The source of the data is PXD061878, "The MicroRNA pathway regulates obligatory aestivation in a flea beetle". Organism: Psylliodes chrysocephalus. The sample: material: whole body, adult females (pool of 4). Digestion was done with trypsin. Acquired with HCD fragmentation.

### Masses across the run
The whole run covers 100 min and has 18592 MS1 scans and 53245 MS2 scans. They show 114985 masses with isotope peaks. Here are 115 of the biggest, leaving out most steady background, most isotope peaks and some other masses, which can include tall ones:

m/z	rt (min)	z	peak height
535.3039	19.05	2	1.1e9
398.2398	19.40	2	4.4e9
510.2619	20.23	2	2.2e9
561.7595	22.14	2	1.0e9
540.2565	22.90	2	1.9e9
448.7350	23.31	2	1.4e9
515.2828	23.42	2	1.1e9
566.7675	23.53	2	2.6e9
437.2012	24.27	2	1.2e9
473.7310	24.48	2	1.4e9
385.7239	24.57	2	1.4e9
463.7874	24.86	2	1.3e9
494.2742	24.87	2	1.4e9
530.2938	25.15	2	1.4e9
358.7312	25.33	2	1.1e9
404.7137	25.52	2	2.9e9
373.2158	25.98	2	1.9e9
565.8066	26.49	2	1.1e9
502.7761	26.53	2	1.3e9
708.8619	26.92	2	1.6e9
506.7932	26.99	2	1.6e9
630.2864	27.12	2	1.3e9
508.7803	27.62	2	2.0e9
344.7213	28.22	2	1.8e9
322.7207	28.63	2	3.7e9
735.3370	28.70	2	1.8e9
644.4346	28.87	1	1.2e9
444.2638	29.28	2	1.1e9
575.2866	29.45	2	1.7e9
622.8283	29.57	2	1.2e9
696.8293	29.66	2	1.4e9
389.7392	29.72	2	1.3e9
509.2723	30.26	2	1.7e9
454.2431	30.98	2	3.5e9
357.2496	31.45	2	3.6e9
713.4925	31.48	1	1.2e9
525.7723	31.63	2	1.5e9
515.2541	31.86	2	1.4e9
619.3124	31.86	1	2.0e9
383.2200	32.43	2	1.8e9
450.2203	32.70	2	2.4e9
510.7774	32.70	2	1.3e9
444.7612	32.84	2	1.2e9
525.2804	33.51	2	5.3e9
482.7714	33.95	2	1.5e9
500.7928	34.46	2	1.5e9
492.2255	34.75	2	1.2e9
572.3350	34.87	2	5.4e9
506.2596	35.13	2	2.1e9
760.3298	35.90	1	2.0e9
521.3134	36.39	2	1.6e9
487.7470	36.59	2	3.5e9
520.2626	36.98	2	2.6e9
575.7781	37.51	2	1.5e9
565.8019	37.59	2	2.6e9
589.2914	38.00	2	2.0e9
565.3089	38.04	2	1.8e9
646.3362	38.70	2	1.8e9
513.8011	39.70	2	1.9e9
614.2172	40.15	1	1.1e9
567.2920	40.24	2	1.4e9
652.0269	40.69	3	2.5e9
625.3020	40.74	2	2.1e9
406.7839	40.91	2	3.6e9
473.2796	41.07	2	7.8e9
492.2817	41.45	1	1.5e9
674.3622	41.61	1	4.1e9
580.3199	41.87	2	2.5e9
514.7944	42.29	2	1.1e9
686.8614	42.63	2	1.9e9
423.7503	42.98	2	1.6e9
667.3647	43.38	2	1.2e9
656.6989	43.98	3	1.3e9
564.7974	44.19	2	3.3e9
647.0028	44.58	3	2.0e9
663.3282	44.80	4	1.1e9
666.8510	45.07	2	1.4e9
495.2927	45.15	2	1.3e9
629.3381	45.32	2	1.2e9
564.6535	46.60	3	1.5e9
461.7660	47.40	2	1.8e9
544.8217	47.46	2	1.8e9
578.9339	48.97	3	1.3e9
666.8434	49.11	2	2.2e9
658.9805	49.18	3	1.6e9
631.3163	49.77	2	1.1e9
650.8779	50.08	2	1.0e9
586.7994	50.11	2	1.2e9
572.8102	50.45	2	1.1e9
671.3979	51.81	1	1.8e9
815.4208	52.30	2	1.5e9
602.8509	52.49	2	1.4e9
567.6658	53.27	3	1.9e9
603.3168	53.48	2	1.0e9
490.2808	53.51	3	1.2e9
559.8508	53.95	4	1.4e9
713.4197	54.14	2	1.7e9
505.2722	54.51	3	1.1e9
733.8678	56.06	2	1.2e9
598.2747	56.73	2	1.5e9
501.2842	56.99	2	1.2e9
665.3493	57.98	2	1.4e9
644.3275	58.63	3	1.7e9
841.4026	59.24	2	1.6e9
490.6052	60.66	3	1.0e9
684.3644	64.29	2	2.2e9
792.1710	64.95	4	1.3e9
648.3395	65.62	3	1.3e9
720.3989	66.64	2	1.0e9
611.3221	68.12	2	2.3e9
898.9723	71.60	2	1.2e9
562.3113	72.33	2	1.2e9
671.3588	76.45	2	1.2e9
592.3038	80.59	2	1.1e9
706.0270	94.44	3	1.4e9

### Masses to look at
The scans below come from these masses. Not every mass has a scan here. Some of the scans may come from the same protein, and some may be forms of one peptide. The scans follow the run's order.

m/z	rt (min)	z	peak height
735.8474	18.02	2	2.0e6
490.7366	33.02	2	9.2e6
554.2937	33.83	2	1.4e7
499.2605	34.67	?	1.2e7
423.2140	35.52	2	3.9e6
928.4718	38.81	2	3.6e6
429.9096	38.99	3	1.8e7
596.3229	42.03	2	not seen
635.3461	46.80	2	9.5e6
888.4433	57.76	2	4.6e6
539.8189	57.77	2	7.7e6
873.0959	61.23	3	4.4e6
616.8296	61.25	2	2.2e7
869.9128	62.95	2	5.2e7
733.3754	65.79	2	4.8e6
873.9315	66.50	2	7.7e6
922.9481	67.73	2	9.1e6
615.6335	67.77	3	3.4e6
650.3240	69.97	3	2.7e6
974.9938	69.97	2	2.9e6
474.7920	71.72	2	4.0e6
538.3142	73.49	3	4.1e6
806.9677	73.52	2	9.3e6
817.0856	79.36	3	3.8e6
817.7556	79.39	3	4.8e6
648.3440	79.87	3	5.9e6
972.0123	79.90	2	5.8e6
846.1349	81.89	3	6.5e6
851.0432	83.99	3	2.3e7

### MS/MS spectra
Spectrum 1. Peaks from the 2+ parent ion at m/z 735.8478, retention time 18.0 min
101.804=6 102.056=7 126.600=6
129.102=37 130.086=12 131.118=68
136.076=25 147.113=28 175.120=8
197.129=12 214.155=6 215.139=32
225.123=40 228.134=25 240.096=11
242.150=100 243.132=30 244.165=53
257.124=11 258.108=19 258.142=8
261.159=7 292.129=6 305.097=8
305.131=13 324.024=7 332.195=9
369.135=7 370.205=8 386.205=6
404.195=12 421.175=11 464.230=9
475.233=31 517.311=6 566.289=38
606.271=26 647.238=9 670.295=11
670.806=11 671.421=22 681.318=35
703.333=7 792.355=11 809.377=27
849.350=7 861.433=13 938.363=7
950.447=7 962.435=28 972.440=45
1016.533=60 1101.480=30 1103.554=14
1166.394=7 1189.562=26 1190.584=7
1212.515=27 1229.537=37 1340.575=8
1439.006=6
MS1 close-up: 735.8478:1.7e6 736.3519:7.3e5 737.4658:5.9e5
Best match: LQQEYQDYQQK [very strong, 99%]
Protein: Reverse transcriptase domain-containing protein (PSYICH_LOCUS11509, A0A9P0D5U8)
Marked peaks:
102.056  Imm-E
129.102  y1-H2O
130.086  y1-NH3
136.076  Imm-Y
147.113  y1
214.155  a2
225.123  b2-NH3
240.096  internal-QE-H2O
242.150  b2
257.124  internal-QQ
258.108  internal-QE
258.142  y2-NH3
292.129  internal-YQ
370.205  b3
386.205  y3-NH3
566.289  y4
606.271  y9-H2O++
670.295  y10-H2O++
681.318  y5
792.355  y6-NH3
809.377  y6
972.440  y7
1101.480  y8
1212.515  y9-NH3
1229.537  y9
1340.575  y10-NH3

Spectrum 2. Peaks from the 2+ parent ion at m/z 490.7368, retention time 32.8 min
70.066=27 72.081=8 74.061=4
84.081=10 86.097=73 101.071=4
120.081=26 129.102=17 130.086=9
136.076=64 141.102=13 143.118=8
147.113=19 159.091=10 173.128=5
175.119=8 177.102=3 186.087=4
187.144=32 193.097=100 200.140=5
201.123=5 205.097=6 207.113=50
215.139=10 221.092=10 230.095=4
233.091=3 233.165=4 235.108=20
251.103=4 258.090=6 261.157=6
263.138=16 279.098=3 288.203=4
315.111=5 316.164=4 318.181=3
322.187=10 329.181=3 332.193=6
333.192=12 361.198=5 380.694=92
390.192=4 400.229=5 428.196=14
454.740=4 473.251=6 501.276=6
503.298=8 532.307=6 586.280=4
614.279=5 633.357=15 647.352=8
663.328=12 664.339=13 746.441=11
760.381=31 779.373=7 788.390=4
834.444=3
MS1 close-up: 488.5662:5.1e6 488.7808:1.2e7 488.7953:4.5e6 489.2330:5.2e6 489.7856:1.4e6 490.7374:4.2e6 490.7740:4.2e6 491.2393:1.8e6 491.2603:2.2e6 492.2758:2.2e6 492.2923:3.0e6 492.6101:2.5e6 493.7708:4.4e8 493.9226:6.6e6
Best match: GYPC[+57.0215]GLWK [strong, 85%]
Protein: Sulfhydryl oxidase (PSYICH_LOCUS12, A0A9P0CI35)
Marked peaks:
70.066  Imm-P
84.081  Imm-K-NH3
86.097  Imm-L/I
129.102  y1-H2O
130.086  y1-NH3
136.076  Imm-Y
147.113  y1
159.091  Imm-W
193.097  a2
221.092  b2
230.095  internal-PC[+57.0215]-CO
258.090  internal-PC[+57.0215]
315.111  internal-PC[+57.0215]G
316.164  y2-NH3
333.192  y2
380.694  y6++
428.196  internal-PC[+57.0215]GL
503.298  y4
614.279  internal-PC[+57.0215]GLW
663.328  y5
760.381  y6
Likely interfering peptide: FGLYTPGAR [z=2] - y1 175.119, b2 205.097, b3 318.181, y4 400.229, y5 501.276, y6 664.339, y8 834.444

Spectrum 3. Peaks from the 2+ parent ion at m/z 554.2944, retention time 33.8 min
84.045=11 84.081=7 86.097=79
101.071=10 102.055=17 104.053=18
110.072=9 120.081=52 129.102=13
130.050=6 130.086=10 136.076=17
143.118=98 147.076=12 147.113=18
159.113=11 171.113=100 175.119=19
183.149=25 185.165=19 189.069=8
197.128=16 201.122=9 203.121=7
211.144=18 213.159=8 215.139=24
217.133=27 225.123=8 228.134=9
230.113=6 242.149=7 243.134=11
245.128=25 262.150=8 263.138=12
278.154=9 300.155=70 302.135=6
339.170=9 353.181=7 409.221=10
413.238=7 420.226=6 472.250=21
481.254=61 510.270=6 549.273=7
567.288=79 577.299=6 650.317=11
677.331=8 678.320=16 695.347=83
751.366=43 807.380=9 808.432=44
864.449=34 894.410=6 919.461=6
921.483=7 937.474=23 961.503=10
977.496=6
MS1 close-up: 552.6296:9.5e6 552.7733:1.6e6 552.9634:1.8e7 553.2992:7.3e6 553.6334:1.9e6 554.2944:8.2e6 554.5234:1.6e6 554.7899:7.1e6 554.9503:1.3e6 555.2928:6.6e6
Best match: GLEIQGTFSR [very strong, 99%]
Protein: AP complex subunit beta (PSYICH_LOCUS10008, A0A9P0D5F0)
Marked peaks:
84.045  Imm-E-H2O
86.097  Imm-L/I
101.071  Imm-Q
102.055  Imm-E
120.081  Imm-F
143.118  a2
171.113  b2
175.119  y1
215.139  internal-LE-CO
225.123  internal-LE-H2O
242.149  internal-IQ
243.134  internal-LE
245.128  y2-NH3
262.150  y2
300.155  b3
339.170  y6-H2O++
409.221  y3
413.238  b4
510.270  y4
549.273  y5-H2O
567.288  y5
677.331  y6-H2O
678.320  y6-NH3
695.347  y6
808.432  y7
919.461  y8-H2O
937.474  y8

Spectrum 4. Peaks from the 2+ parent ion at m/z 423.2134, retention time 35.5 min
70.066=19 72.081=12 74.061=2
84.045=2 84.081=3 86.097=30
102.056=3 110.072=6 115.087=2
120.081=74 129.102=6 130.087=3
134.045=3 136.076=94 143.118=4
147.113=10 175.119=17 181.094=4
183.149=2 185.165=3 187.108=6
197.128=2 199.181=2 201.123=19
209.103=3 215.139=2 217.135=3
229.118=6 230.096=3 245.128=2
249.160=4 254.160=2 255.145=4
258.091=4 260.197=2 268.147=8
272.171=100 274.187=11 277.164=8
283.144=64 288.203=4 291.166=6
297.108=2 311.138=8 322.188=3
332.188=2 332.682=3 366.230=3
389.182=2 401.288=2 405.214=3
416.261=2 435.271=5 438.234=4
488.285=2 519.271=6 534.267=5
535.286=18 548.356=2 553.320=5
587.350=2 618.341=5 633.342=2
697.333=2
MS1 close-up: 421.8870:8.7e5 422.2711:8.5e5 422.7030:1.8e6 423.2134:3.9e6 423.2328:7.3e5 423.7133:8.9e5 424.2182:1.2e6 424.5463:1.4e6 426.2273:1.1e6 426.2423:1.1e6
Best match: YFPFGSK [strong, 90%]
Protein: Sulfhydryl oxidase (PSYICH_LOCUS12, A0A9P0CI35)
Marked peaks:
70.066  Imm-P
84.081  Imm-K-NH3
120.081  Imm-F
129.102  y1-H2O
130.087  y1-NH3
136.076  Imm-Y
147.113  y1
217.135  internal-FP-CO
245.128  internal-FP
268.147  y5++
283.144  a2
291.166  y3
311.138  b2
389.182  internal-PFGS
438.234  y4
535.286  y5

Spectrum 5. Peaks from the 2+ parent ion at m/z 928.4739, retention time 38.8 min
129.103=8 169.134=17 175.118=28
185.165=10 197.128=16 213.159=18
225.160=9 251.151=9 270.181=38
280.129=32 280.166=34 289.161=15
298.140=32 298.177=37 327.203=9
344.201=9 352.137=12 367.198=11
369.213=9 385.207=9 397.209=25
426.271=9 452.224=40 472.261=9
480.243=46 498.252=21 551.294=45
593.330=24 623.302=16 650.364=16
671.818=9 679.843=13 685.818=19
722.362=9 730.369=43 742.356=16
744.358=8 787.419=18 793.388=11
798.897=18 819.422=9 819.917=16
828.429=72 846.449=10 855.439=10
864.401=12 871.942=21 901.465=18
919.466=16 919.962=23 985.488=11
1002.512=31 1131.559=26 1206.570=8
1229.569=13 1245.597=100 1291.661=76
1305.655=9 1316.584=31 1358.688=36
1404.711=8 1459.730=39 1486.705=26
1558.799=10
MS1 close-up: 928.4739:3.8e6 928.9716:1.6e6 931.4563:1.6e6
Best match: GVIVGISEDTEAC[+57.0215]HIVR selected as M+1 [moderate, 80%]
Protein: Probable glycerol kinase (PSYICH_LOCUS7912, A0A9P0CYW9), if the peptide is right
Marked peaks:
129.103  a2
175.118  y1
270.181  b3
426.271  b5
793.388  y14++
919.466  prec-NH3++
919.962  prec-NH3++ iso1
985.488  y8
1229.569  y10
1316.584  y11
1486.705  y13

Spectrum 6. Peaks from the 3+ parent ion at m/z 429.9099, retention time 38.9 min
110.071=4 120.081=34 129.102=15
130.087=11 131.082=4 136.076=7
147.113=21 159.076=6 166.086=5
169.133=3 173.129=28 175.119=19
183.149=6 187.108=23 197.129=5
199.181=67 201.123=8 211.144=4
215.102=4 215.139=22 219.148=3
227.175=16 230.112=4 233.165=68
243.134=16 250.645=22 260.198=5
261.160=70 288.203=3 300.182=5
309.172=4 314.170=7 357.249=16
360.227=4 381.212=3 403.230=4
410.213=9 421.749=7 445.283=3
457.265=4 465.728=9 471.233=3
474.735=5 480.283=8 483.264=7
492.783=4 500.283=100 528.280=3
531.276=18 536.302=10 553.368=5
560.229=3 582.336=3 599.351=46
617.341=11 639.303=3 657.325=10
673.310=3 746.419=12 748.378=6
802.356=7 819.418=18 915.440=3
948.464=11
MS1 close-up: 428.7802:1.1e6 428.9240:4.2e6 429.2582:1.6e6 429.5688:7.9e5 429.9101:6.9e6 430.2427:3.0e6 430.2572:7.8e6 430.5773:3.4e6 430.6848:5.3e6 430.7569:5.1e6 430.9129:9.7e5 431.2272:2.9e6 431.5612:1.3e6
Best match: IILEAMHGYIK [very strong, 99%]
Protein: Sulfhydryl oxidase (PSYICH_LOCUS12, A0A9P0CI35)
Marked peaks:
110.071  Imm-H
129.102  y1-H2O
130.087  y1-NH3
136.076  Imm-Y
147.113  y1
199.181  a2
227.175  b2
260.198  y2
309.172  y5++
314.170  internal-LEA
410.213  y7++
465.728  y8-H2O++
471.233  internal-HGYI
474.735  y8++
480.283  y4
531.276  y9++
617.341  y5
748.378  y6
819.418  y7
948.464  y8

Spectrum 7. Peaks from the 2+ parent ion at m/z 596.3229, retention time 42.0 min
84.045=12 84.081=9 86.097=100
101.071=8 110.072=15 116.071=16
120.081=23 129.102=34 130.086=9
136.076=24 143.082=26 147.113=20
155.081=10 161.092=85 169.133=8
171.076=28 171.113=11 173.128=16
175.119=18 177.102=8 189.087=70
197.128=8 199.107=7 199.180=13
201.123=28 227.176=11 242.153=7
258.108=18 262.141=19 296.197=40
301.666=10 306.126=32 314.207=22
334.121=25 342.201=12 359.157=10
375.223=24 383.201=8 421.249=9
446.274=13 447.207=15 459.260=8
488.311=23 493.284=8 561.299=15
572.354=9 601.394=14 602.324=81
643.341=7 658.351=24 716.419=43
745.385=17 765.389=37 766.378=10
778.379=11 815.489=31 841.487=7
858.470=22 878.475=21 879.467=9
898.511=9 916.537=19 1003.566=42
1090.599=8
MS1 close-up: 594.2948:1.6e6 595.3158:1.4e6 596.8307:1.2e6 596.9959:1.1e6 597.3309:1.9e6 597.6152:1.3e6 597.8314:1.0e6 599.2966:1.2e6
Best match: TSSTVDILLDK [strong, 90%]
Protein: Probable glycerol kinase (PSYICH_LOCUS7912, A0A9P0CYW9)
Marked peaks:
84.081  Imm-K-NH3
86.097  Imm-L/I
129.102  y1-H2O
130.086  y1-NH3
147.113  y1
161.092  a2
171.076  b2-H2O
173.128  internal-TV-CO
189.087  b2
199.180  internal-IL-CO
201.123  internal-TV
227.176  internal-IL
258.108  b3-H2O
262.141  y2
342.201  internal-DIL
359.157  b4-H2O
375.223  y3
488.311  y4
493.284  y9-H2O++
601.394  y5
716.419  y6
815.489  y7
916.537  y8
1003.566  y9
1090.599  y10

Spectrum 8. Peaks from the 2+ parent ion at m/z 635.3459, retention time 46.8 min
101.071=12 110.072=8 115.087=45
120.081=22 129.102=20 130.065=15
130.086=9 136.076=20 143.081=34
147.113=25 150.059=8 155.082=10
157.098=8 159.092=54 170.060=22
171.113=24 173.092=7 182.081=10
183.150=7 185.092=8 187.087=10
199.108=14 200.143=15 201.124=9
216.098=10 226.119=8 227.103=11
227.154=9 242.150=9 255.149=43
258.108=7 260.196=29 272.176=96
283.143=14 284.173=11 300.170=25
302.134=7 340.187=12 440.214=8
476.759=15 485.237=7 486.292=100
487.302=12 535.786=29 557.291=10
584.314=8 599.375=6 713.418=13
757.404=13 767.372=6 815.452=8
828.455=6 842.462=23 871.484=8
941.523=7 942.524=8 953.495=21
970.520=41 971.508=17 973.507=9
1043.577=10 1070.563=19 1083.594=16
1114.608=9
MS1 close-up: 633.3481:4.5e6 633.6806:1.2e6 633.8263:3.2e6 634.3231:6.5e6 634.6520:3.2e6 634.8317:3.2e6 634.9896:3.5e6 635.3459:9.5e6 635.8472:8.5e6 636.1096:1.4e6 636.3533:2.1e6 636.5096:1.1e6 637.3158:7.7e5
Best match: WLQENIPEIK [very strong, 99%]
Protein: Probable glycerol kinase (PSYICH_LOCUS7912, A0A9P0CYW9)
Marked peaks:
101.071  Imm-Q
129.102  y1-H2O
130.086  y1-NH3
147.113  y1
159.092  Imm-W
199.108  internal-PE-CO
227.103  internal-PE
242.150  internal-LQ
258.108  internal-QE
260.196  y2
272.176  a2
300.170  b2
340.187  internal-IPE
476.759  y8-H2O++
485.237  internal-LQEN
486.292  y4
599.375  y5
713.418  y6
767.372  b6-NH3
842.462  y7
953.495  y8-NH3
970.520  y8
1083.594  y9

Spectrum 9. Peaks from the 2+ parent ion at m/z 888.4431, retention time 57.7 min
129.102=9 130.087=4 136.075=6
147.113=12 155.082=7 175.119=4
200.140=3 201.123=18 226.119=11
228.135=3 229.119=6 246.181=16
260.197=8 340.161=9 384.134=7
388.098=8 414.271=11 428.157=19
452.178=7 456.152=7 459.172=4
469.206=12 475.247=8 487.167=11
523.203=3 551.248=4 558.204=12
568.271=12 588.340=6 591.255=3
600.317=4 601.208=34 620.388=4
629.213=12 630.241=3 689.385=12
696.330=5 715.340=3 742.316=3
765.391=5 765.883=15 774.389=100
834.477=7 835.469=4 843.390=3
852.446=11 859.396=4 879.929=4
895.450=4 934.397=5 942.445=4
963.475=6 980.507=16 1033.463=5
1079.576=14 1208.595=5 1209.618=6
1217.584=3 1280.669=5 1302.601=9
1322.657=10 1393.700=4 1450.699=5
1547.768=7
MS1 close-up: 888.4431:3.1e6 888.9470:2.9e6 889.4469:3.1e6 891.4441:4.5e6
Best match: DIPGANEVQYTLNDVK [very strong, 99%]
Protein: AP complex subunit beta (PSYICH_LOCUS10008, A0A9P0D5F0)
Marked peaks:
129.102  y1-H2O
130.087  y1-NH3
136.075  Imm-Y
147.113  y1
155.082  internal-PG
200.140  internal-VQ-CO
201.123  a2
226.119  internal-PGA
228.135  internal-VQ
229.119  b2
246.181  y2
340.161  internal-PGAN
469.206  internal-PGANE
475.247  y4
551.248  b6-NH3
568.271  b6
588.340  y5
689.385  y6
765.391  y14-H2O++
765.883  y14-NH3++
774.389  y14++
852.446  y7
879.929  prec-NH3++
963.475  y8-NH3
980.507  y8
1079.576  y9
1322.657  y11
1393.700  y12
1450.699  y13
1547.768  y14

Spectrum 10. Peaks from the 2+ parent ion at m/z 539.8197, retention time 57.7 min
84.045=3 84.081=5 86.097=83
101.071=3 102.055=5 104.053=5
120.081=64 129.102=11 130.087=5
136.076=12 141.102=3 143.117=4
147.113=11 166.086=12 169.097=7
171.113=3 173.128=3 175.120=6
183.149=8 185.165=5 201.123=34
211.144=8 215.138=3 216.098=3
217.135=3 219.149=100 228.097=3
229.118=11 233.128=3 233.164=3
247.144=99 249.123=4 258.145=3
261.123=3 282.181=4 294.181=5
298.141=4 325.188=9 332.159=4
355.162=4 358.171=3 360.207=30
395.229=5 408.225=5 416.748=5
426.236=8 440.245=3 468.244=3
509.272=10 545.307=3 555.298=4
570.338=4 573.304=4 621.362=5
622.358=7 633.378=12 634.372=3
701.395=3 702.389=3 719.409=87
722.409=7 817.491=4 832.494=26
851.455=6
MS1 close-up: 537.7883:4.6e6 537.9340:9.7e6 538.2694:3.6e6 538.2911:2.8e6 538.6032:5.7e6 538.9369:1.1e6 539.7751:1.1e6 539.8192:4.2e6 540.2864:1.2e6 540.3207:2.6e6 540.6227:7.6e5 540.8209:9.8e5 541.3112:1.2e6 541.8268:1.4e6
Best match: FVIPINTFK [very strong, 99%]
Protein: Dystroglycan 1 (PSYICH_LOCUS12376, A0A9P0D8N9)
Marked peaks:
84.081  Imm-K-NH3
86.097  Imm-L/I
120.081  Imm-F
129.102  y1-H2O
130.087  y1-NH3
147.113  y1
183.149  internal-IP-CO
211.144  internal-IP
216.098  internal-NT
219.149  a2
247.144  b2
249.123  internal-TF
294.181  y2
325.188  internal-PIN
360.207  y6++
395.229  y3
416.748  y7++
426.236  internal-PINT
509.272  y4
573.304  internal-PINTF
622.358  y5
701.395  y6-H2O
702.389  y6-NH3
719.409  y6
832.494  y7

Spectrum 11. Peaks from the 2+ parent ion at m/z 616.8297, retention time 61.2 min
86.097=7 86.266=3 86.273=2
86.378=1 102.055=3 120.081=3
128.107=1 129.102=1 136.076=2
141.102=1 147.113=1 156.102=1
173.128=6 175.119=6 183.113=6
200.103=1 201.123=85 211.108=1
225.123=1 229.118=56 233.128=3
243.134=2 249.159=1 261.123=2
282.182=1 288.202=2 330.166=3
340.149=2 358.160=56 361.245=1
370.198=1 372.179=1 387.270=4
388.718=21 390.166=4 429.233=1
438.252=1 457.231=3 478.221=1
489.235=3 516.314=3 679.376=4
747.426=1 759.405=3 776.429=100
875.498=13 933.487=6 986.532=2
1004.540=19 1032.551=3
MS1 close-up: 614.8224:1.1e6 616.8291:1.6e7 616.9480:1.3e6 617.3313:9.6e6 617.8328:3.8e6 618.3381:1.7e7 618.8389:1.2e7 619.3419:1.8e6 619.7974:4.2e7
Best match: DIEVPYEVLR [very strong, 99%]
Protein: Sulfhydryl oxidase (PSYICH_LOCUS12, A0A9P0CI35)
Marked peaks:
86.097  Imm-L/I
102.055  Imm-E
136.076  Imm-Y
175.119  y1
201.123  a2
211.108  b2-H2O
225.123  internal-IE-H2O
229.118  b2
233.128  internal-PY-CO
243.134  internal-IE
261.123  internal-PY
288.202  y2
330.166  a3
340.149  b3-H2O
358.160  b3
387.270  y3
388.718  y6++
390.166  internal-PYE
429.233  a4
438.252  y7++
457.231  b4
489.235  internal-EVPY
516.314  y4
679.376  y5
759.405  y6-NH3
776.429  y6
875.498  y7
986.532  y8-H2O
1004.540  y8

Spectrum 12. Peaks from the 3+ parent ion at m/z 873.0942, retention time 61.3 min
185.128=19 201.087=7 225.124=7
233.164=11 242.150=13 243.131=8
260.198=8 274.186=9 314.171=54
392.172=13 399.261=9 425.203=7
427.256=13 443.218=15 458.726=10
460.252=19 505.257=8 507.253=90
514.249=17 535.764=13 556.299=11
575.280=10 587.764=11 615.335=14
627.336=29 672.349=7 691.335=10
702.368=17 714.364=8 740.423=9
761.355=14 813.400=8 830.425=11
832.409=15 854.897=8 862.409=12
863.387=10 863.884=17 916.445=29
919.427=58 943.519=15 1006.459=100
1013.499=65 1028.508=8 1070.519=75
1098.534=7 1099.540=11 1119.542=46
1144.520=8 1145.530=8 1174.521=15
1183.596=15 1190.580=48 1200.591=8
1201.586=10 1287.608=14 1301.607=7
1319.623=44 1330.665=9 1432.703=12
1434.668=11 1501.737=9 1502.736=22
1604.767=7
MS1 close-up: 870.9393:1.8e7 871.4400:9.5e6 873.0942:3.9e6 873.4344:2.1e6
Best match: VKETEEQNTDIFLGPPQWLGC[+57.0215]R [strong, 90%]
Protein: Sulfhydryl oxidase (PSYICH_LOCUS12, A0A9P0CI35)
Marked peaks:
392.172  y3
458.726  y7++
505.257  y4
507.253  y8++
535.764  y9++
587.764  b10++
691.335  y5
830.425  y14++
916.445  y7
1013.499  y8
1070.519  y9
1174.521  b10
1183.596  y10
1287.608  b11
1330.665  y11
1434.668  b12
1604.767  b14

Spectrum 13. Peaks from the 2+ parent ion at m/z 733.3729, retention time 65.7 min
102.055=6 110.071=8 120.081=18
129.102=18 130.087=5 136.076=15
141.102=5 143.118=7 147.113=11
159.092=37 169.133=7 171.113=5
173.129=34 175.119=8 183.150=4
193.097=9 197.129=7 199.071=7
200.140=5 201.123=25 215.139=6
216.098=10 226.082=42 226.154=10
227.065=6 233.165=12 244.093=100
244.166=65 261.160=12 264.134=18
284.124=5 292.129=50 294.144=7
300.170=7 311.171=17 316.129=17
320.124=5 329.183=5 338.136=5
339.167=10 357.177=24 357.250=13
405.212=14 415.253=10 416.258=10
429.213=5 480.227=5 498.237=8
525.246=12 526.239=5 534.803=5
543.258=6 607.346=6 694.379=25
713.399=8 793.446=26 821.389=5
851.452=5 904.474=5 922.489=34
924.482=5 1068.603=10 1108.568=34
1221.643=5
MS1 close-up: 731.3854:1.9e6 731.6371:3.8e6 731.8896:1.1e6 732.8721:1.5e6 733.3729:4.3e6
Best match: ENIWEVSSYLPK selected as M+1 [very strong, 99%]
Protein: Signal peptidase complex subunit 2 (PSYICH_LOCUS289, A0A9P0CIQ9)
Marked peaks:
102.055  a1
129.102  y1-H2O
130.087  y1-NH3
136.076  Imm-Y
147.113  y1
159.092  Imm-W
216.098  a2
226.082  b2-H2O
226.154  y2-H2O
227.065  b2-NH3
244.093  b2
244.166  y2
300.170  internal-IW
316.129  internal-WE
320.124  internal-SSY-H2O
329.183  a3
338.136  internal-SSY
339.167  b3-H2O
357.177  b3
357.250  y3
429.213  internal-IWE
525.246  b4-H2O
543.258  b4
607.346  y5
694.379  y6
793.446  y7
904.474  y8-H2O
922.489  y8
1108.568  y9
1221.643  y10

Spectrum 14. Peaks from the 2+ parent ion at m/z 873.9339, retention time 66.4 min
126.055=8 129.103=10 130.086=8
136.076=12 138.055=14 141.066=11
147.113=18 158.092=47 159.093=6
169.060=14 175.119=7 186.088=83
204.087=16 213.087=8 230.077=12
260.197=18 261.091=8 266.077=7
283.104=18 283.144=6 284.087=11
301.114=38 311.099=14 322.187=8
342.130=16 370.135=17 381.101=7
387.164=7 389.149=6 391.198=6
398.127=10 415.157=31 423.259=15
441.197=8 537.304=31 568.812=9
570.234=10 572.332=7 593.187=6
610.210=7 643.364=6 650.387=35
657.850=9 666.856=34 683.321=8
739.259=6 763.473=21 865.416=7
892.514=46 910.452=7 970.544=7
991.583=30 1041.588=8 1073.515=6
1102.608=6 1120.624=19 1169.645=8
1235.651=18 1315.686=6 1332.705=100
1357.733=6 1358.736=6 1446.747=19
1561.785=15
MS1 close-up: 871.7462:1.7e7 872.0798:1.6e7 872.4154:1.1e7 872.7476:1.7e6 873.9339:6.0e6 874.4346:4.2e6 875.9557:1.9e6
Best match: NADNPDEVEILNYLK [very strong, 99%]
Protein: Sulfhydryl oxidase (PSYICH_LOCUS12, A0A9P0CI35)
Marked peaks:
129.103  y1-H2O
130.086  y1-NH3
136.076  Imm-Y
147.113  y1
158.092  a2
169.060  b2-NH3
186.088  b2
213.087  internal-PD
230.077  internal-DN
260.197  y2
283.104  b3-H2O
284.087  b3-NH3
301.114  b3
342.130  internal-PDE
387.164  a4
391.198  internal-LNY
398.127  b4-NH3
415.157  b4
423.259  y3
441.197  internal-PDEV
537.304  y4
610.210  b6-NH3
650.387  y5
657.850  y11-H2O++
666.856  y11++
683.321  internal-PDEVEI
739.259  b7-NH3
763.473  y6
865.416  prec-NH3++
892.514  y7
991.583  y8
1102.608  y9-H2O
1120.624  y9
1235.651  y10
1315.686  y11-NH3
1332.705  y11
1446.747  y12
1561.785  y13

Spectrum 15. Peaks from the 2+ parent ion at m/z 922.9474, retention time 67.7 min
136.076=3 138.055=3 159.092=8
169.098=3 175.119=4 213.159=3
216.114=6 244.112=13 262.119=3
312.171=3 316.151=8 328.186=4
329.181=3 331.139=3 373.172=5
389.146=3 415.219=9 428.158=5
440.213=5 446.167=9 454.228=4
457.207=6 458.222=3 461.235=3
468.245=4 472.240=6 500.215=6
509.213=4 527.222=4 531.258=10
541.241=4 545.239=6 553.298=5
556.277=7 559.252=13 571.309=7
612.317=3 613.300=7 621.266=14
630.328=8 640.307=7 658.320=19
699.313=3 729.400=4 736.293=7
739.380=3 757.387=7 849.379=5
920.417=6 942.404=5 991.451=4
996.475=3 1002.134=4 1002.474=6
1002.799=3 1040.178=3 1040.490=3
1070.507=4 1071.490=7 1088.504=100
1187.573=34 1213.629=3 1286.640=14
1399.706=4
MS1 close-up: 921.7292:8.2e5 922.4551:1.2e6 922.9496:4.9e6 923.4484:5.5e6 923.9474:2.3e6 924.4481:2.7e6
Best match: GWSDLVVPAALDC[+57.0215]ANEK [very strong, 99%]
Protein: Sulfhydryl oxidase (PSYICH_LOCUS12, A0A9P0CI35)
Marked peaks:
159.092  Imm-W
169.098  internal-PA
213.159  internal-LV
216.114  a2
316.151  internal-SDL
328.186  internal-DLV
331.139  b3
373.172  y3-NH3
389.146  internal-WSD
415.219  internal-SDLV
428.158  b4-H2O
446.167  b4
461.235  y4
468.245  internal-PAALD
531.258  a5
541.241  b5-H2O
559.252  b5
621.266  y5
630.328  a6
640.307  b6-H2O
658.320  b6
736.293  y6
739.380  b7-H2O
757.387  b7
849.379  y7
920.417  y8
991.451  y9
1088.504  y10
1187.573  y11
1286.640  y12

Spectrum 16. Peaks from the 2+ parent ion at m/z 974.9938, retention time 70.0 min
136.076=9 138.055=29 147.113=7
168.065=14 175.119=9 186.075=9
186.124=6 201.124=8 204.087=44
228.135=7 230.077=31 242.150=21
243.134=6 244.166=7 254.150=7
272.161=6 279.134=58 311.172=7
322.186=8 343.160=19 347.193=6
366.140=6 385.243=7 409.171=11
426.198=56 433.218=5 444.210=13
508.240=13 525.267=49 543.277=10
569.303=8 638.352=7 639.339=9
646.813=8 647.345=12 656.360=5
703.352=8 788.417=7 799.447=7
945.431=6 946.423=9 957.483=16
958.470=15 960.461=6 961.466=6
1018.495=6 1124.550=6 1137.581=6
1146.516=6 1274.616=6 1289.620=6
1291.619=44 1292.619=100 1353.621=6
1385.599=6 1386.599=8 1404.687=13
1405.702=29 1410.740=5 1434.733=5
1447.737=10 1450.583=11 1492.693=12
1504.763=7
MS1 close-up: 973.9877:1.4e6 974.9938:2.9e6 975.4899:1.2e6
Best match: DNLTVLPSFGDAQEIAEK selected as M+2 [very strong, 99%]
Protein: Probable glycerol kinase (PSYICH_LOCUS7912, A0A9P0CYW9)
Marked peaks:
147.113  y1
230.077  b2
343.160  b3
347.193  y3
426.198  b4-H2O
444.210  b4
525.267  b5-H2O
543.277  b5
638.352  b6-H2O
639.339  b6-NH3
656.360  b6
788.417  y7
960.461  y9
961.466  y9 iso1
1291.619  y12
1292.619  y12 iso1
1404.687  y13
1405.702  y13 iso1

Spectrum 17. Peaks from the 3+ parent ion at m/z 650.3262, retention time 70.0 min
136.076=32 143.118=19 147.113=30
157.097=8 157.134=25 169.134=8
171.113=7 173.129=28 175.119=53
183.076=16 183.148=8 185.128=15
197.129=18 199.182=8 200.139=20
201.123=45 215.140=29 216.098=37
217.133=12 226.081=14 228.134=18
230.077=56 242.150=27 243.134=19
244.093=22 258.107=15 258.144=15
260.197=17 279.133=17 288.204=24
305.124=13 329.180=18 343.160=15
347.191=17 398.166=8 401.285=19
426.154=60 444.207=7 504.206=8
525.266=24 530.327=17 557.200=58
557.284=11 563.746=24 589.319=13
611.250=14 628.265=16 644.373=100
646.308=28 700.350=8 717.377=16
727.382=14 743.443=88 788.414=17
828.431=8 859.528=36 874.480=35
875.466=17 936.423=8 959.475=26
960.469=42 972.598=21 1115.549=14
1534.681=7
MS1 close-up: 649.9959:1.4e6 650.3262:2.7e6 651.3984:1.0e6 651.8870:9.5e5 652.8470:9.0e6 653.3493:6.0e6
Best match: DNLTVLPSFGDAQEIAEK selected as M+2 [strong, 90%]
Protein: Probable glycerol kinase (PSYICH_LOCUS7912, A0A9P0CYW9)
Marked peaks:
147.113  y1
230.077  b2
244.093  internal-GDA
258.144  y2-H2O
329.180  y3-H2O
343.160  b3
347.191  y3
444.207  b4
504.206  internal-PSFGD
525.266  b5-H2O
589.319  y5
646.308  y12++
700.350  y6-NH3
717.377  y6
788.414  y7
960.469  y9

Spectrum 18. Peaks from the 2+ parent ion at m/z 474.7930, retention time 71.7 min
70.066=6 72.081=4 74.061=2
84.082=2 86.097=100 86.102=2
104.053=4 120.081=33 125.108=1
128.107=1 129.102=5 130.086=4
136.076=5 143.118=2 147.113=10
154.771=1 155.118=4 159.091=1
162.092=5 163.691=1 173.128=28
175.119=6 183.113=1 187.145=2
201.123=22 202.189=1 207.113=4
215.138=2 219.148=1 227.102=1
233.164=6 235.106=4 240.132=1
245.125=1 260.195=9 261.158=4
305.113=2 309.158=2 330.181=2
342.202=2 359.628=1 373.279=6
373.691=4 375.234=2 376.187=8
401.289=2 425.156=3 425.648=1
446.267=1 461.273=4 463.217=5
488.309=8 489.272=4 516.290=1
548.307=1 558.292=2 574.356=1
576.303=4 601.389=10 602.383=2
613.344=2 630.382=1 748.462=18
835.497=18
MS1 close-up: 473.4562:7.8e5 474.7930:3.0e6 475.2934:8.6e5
Best match: LSFLDIIK [very strong, 99%]
Protein: HMG box domain-containing protein (PSYICH_LOCUS16, A0A9P0CET4)
Marked peaks:
84.082  Imm-K-NH3
86.097  Imm-L/I
120.081  Imm-F
129.102  y1-H2O
130.086  y1-NH3
147.113  y1
173.128  a2
183.113  b2-H2O
201.123  b2
207.113  internal-SF-CO
233.164  internal-FL-CO
235.106  internal-SF
260.195  y2
261.158  internal-FL
330.181  b3-H2O
342.202  internal-LDI
373.279  y3
376.187  internal-FLD
461.273  b4
463.217  internal-SFLD
488.309  y4
489.272  internal-FLDI
548.307  a5
558.292  b5-H2O
576.303  b5
601.389  y5
748.462  y6
835.497  y7

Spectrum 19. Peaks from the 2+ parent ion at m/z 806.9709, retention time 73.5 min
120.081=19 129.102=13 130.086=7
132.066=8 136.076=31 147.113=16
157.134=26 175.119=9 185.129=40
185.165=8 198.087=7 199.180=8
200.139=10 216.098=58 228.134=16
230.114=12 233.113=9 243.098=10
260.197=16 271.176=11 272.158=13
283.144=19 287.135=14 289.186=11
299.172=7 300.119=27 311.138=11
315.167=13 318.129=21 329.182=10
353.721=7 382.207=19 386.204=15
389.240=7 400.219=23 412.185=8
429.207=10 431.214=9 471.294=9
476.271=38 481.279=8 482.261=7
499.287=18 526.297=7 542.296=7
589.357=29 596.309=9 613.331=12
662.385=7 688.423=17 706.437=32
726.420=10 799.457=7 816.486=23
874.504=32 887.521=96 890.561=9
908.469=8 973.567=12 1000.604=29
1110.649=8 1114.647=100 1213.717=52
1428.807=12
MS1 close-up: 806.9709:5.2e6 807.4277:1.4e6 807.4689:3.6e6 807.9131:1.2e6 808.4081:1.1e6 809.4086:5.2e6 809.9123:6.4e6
Best match: LASQVNIAQVLSELK [very strong, 99%]
Protein: AP complex subunit beta (PSYICH_LOCUS10008, A0A9P0D5F0)
Marked peaks:
129.102  y1-H2O
130.086  y1-NH3
147.113  y1
157.134  a2
185.129  b2
198.087  internal-SQ-H2O
200.139  internal-QV-CO
216.098  internal-SQ
228.134  internal-QV
260.197  y2
272.158  b3
287.135  internal-ASQ
299.172  internal-NIA
315.167  internal-SQV
382.207  b4-H2O
386.204  internal-ASQV
389.240  y3
400.219  b4
429.207  internal-SQVN
471.294  a5
476.271  y4
481.279  b5-H2O
482.261  b5-NH3
499.287  b5
589.357  y5
596.309  b6-NH3
613.331  b6
662.385  y12-H2O++
688.423  y6
726.420  b7
799.457  y7-NH3
816.486  y7
887.521  y8
1000.604  y9
1114.647  y10
1213.717  y11
1428.807  y13

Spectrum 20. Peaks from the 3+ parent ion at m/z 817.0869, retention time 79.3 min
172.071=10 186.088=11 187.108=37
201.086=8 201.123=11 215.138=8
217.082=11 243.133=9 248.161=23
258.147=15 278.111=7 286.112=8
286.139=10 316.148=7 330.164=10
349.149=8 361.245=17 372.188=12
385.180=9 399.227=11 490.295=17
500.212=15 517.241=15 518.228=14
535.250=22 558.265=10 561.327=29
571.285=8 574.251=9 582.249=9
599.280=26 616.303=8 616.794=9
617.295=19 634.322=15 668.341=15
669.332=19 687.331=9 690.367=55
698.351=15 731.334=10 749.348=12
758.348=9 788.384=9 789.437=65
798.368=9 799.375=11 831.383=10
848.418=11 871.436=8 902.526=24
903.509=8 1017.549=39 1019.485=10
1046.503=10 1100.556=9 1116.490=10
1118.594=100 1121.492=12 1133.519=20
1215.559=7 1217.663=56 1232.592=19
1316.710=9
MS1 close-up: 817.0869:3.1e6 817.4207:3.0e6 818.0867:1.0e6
Best match: SVANYVDVNGNVVTDLVEAEITK [very strong, 99%]
Protein: Signal peptidase complex subunit 2 (PSYICH_LOCUS289, A0A9P0CIQ9)
Marked peaks:
172.071  internal-NG
186.088  internal-AN
187.108  b2
201.086  internal-EA
201.123  internal-VT
215.138  internal-IT
217.082  internal-TD
243.133  internal-EI
248.161  y2
258.147  b3
316.148  internal-VTD
330.164  internal-TDL
349.149  internal-ANY
361.245  y3
372.188  b4
385.180  internal-VNGN
517.241  b5-H2O
518.228  b5-NH3
535.250  b5
561.327  y5
616.303  b6-H2O
617.295  b6-NH3
634.322  b6
690.367  y6
731.334  b7-H2O
749.348  b7
789.437  y7
831.383  b8-NH3
848.418  b8
902.526  y8
1017.549  y9
1019.485  b10
1116.490  b11-NH3
1118.594  y10
1133.519  b11
1215.559  b12-NH3
1217.663  y11
1232.592  b12

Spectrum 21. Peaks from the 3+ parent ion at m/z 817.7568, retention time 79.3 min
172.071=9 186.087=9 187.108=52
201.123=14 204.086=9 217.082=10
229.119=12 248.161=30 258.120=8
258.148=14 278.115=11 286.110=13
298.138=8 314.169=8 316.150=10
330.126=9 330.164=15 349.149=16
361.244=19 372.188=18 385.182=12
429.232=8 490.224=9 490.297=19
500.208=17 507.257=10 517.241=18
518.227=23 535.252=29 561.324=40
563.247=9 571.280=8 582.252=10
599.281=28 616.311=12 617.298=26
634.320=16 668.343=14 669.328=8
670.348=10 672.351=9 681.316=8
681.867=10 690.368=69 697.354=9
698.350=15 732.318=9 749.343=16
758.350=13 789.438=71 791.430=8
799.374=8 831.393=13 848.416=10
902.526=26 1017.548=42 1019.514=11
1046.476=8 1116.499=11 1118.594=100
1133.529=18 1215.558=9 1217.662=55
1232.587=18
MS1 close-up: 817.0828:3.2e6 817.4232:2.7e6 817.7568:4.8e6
Best match: SVANYVDVNGNVVTDLVEAEITK selected as M+2 [very strong, 99%]
Protein: Signal peptidase complex subunit 2 (PSYICH_LOCUS289, A0A9P0CIQ9)
Marked peaks:
172.071  internal-NG
186.087  internal-AN
187.108  b2
201.123  internal-VT
217.082  internal-TD
229.119  internal-DL
248.161  y2
258.148  b3
278.115  internal-NY
298.138  internal-VTD-H2O
314.169  internal-VDV
316.150  internal-VTD
330.164  internal-TDL
349.149  internal-ANY
361.244  y3
372.188  b4
385.182  internal-VNGN
429.232  internal-VTDL
507.257  a5
517.241  b5-H2O
518.227  b5-NH3
535.252  b5
561.324  y5
616.311  b6-H2O
617.298  b6-NH3
634.320  b6
672.351  y6-H2O
690.368  y6
732.318  b7-NH3
749.343  b7
789.438  y7
831.393  b8-NH3
848.416  b8
902.526  y8
1017.548  y9
1116.499  b11-NH3
1118.594  y10
1133.529  b11
1215.558  b12-NH3
1217.662  y11
1232.587  b12

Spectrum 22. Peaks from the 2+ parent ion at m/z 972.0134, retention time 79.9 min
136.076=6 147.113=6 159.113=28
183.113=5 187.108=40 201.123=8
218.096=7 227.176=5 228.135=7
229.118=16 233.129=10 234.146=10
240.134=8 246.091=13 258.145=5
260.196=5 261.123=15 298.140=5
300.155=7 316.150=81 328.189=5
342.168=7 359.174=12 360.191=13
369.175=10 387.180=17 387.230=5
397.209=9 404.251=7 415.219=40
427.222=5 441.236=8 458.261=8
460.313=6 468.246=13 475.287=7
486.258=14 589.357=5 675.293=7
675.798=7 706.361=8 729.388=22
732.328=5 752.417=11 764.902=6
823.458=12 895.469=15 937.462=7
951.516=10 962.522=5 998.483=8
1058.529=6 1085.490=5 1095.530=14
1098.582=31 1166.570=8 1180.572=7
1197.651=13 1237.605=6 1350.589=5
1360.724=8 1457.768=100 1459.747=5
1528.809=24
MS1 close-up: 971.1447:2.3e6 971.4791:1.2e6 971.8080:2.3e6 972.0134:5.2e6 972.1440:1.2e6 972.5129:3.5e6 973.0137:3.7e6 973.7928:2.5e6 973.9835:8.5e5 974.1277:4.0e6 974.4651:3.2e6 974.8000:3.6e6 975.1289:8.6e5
Best match: SVEVAPYVFQAYESILK [very strong, 99%]
Protein: AP complex subunit beta (PSYICH_LOCUS10008, A0A9P0D5F0)
Marked peaks:
136.076  Imm-Y
147.113  y1
159.113  a2
183.113  internal-SI-H2O
187.108  b2
201.123  internal-SI
227.176  internal-IL
229.118  internal-VE
233.129  internal-PY-CO
260.196  y2
261.123  internal-PY
298.140  b3-H2O
300.155  internal-EVA
316.150  b3
328.189  internal-VEV
360.191  internal-PYV
397.209  b4-H2O
415.219  b4
458.261  a5
460.313  y4
468.246  b5-H2O
486.258  b5
589.357  y5
706.361  internal-PYVFQA
729.388  y12++
752.417  y6
764.902  y13++
823.458  y7
951.516  y8
1098.582  y9
1197.651  y10
1360.724  y11
1457.768  y12
1528.809  y13

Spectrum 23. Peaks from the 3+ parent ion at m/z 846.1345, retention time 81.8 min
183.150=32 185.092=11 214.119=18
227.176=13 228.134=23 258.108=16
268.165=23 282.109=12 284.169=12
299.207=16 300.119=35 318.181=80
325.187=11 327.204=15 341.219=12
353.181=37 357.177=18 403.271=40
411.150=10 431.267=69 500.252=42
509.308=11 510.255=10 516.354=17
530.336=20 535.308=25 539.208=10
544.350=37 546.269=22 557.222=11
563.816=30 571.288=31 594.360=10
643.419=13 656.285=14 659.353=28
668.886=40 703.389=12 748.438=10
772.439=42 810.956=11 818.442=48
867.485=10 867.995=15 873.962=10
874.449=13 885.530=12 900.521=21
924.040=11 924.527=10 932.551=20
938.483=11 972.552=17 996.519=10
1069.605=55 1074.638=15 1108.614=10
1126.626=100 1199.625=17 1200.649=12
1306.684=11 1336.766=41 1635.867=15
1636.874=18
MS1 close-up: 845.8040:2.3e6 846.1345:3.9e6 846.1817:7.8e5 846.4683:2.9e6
Best match: LGFLIVQEPSDPIGPSIILDFHK selected as M+1 [very strong, 99%]
Protein: Sulfhydryl oxidase (PSYICH_LOCUS12, A0A9P0CI35)
Marked peaks:
185.092  internal-PS
227.176  internal-LI
228.134  internal-VQ
258.108  internal-QE
268.165  internal-PIG
282.109  internal-PSD-H2O
284.169  y2
300.119  internal-PSD
318.181  b3
341.219  internal-IVQ
357.177  internal-VQE
403.271  a4
431.267  b4
510.255  internal-PSDPI
516.354  a5
535.308  y9++
544.350  b5
546.269  y4
563.816  y10++
643.419  b6
659.353  y5
668.886  y12++
772.439  y6
818.442  y15++
873.962  y16-H2O++
874.449  y16-NH3++
885.530  y7
900.521  b8
938.483  y17-NH3++
972.552  y8
996.519  y18++
1069.605  y9
1108.614  y10-H2O
1126.626  y10
1199.625  b11
1336.766  y12
1635.867  y15
1636.874  y15 iso1

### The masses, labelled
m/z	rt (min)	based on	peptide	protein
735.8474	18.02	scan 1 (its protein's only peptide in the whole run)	LQQEYQDYQQK	Reverse transcriptase domain-containing protein (A0A9P0D5U8) (rests on one peptide)
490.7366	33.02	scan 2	GYPC[+57.0215]GLWK	Sulfhydryl oxidase (A0A9P0CI35)
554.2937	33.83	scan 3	GLEIQGTFSR	AP complex subunit beta (A0A9P0D5F0)
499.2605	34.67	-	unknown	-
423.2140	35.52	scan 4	YFPFGSK	Sulfhydryl oxidase (A0A9P0CI35)
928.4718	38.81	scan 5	GVIVGISEDTEAC[+57.0215]HIVR selected as M+1 (uncertain)	Probable glycerol kinase (A0A9P0CYW9), if the peptide is right
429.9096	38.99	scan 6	IILEAMHGYIK	Sulfhydryl oxidase (A0A9P0CI35)
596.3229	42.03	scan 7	TSSTVDILLDK	Probable glycerol kinase (A0A9P0CYW9)
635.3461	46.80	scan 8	WLQENIPEIK	Probable glycerol kinase (A0A9P0CYW9)
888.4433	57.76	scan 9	DIPGANEVQYTLNDVK	AP complex subunit beta (A0A9P0D5F0)
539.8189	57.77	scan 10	FVIPINTFK	Dystroglycan 1 (A0A9P0D8N9)
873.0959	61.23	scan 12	VKETEEQNTDIFLGPPQWLGC[+57.0215]R	Sulfhydryl oxidase (A0A9P0CI35)
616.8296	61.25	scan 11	DIEVPYEVLR	Sulfhydryl oxidase (A0A9P0CI35)
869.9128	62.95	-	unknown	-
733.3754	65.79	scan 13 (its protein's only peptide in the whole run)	ENIWEVSSYLPK selected as M+1	Signal peptidase complex subunit 2 (A0A9P0CIQ9) (rests on one peptide)
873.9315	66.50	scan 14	NADNPDEVEILNYLK	Sulfhydryl oxidase (A0A9P0CI35)
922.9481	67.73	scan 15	GWSDLVVPAALDC[+57.0215]ANEK	Sulfhydryl oxidase (A0A9P0CI35)
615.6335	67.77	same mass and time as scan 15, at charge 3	GWSDLVVPAALDC[+57.0215]ANEK	Sulfhydryl oxidase (A0A9P0CI35)
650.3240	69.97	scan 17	DNLTVLPSFGDAQEIAEK selected as M+2	Probable glycerol kinase (A0A9P0CYW9)
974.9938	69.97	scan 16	DNLTVLPSFGDAQEIAEK selected as M+2	Probable glycerol kinase (A0A9P0CYW9)
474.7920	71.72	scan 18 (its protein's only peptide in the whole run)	LSFLDIIK	HMG box domain-containing protein (A0A9P0CET4) (rests on one peptide)
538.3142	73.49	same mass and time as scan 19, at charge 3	LASQVNIAQVLSELK	AP complex subunit beta (A0A9P0D5F0)
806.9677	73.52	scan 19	LASQVNIAQVLSELK	AP complex subunit beta (A0A9P0D5F0)
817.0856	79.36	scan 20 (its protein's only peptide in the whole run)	SVANYVDVNGNVVTDLVEAEITK	Signal peptidase complex subunit 2 (A0A9P0CIQ9) (rests on one peptide)
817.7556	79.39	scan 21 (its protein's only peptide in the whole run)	SVANYVDVNGNVVTDLVEAEITK selected as M+2	Signal peptidase complex subunit 2 (A0A9P0CIQ9) (rests on one peptide)
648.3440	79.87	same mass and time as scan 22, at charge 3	SVEVAPYVFQAYESILK	AP complex subunit beta (A0A9P0D5F0)
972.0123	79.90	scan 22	SVEVAPYVFQAYESILK	AP complex subunit beta (A0A9P0D5F0)
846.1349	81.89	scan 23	LGFLIVQEPSDPIGPSIILDFHK selected as M+1	Sulfhydryl oxidase (A0A9P0CI35)
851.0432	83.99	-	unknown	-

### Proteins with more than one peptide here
- Scans 2, 4, 6, 11, 12, 14, 15 and 23: 8 peptides of Sulfhydryl oxidase (PSYICH_LOCUS12, A0A9P0CI35). These scans cover residues 93-109, 195-217, 275-284, 357-363, 390-411, 419-426, 449-459 and 531-545 of its 608 residues.
- Scans 3, 9, 19 and 22: 4 peptides of AP complex subunit beta (PSYICH_LOCUS10008, A0A9P0D5F0). These scans cover residues 346-360, 707-716, 827-842 and 904-920 of its 921 residues.
- Scans 7, 8, 16 and 17: 3 peptides of Probable glycerol kinase (PSYICH_LOCUS7912, A0A9P0CYW9). These scans cover residues 111-121, 151-160 and 329-346 of its 510 residues. Scan 5 may belong here too.
- Scans 13, 20 and 21: 2 peptides of Signal peptidase complex subunit 2 (PSYICH_LOCUS289, A0A9P0CIQ9). These scans cover residues 117-128 and 155-177 of its 189 residues.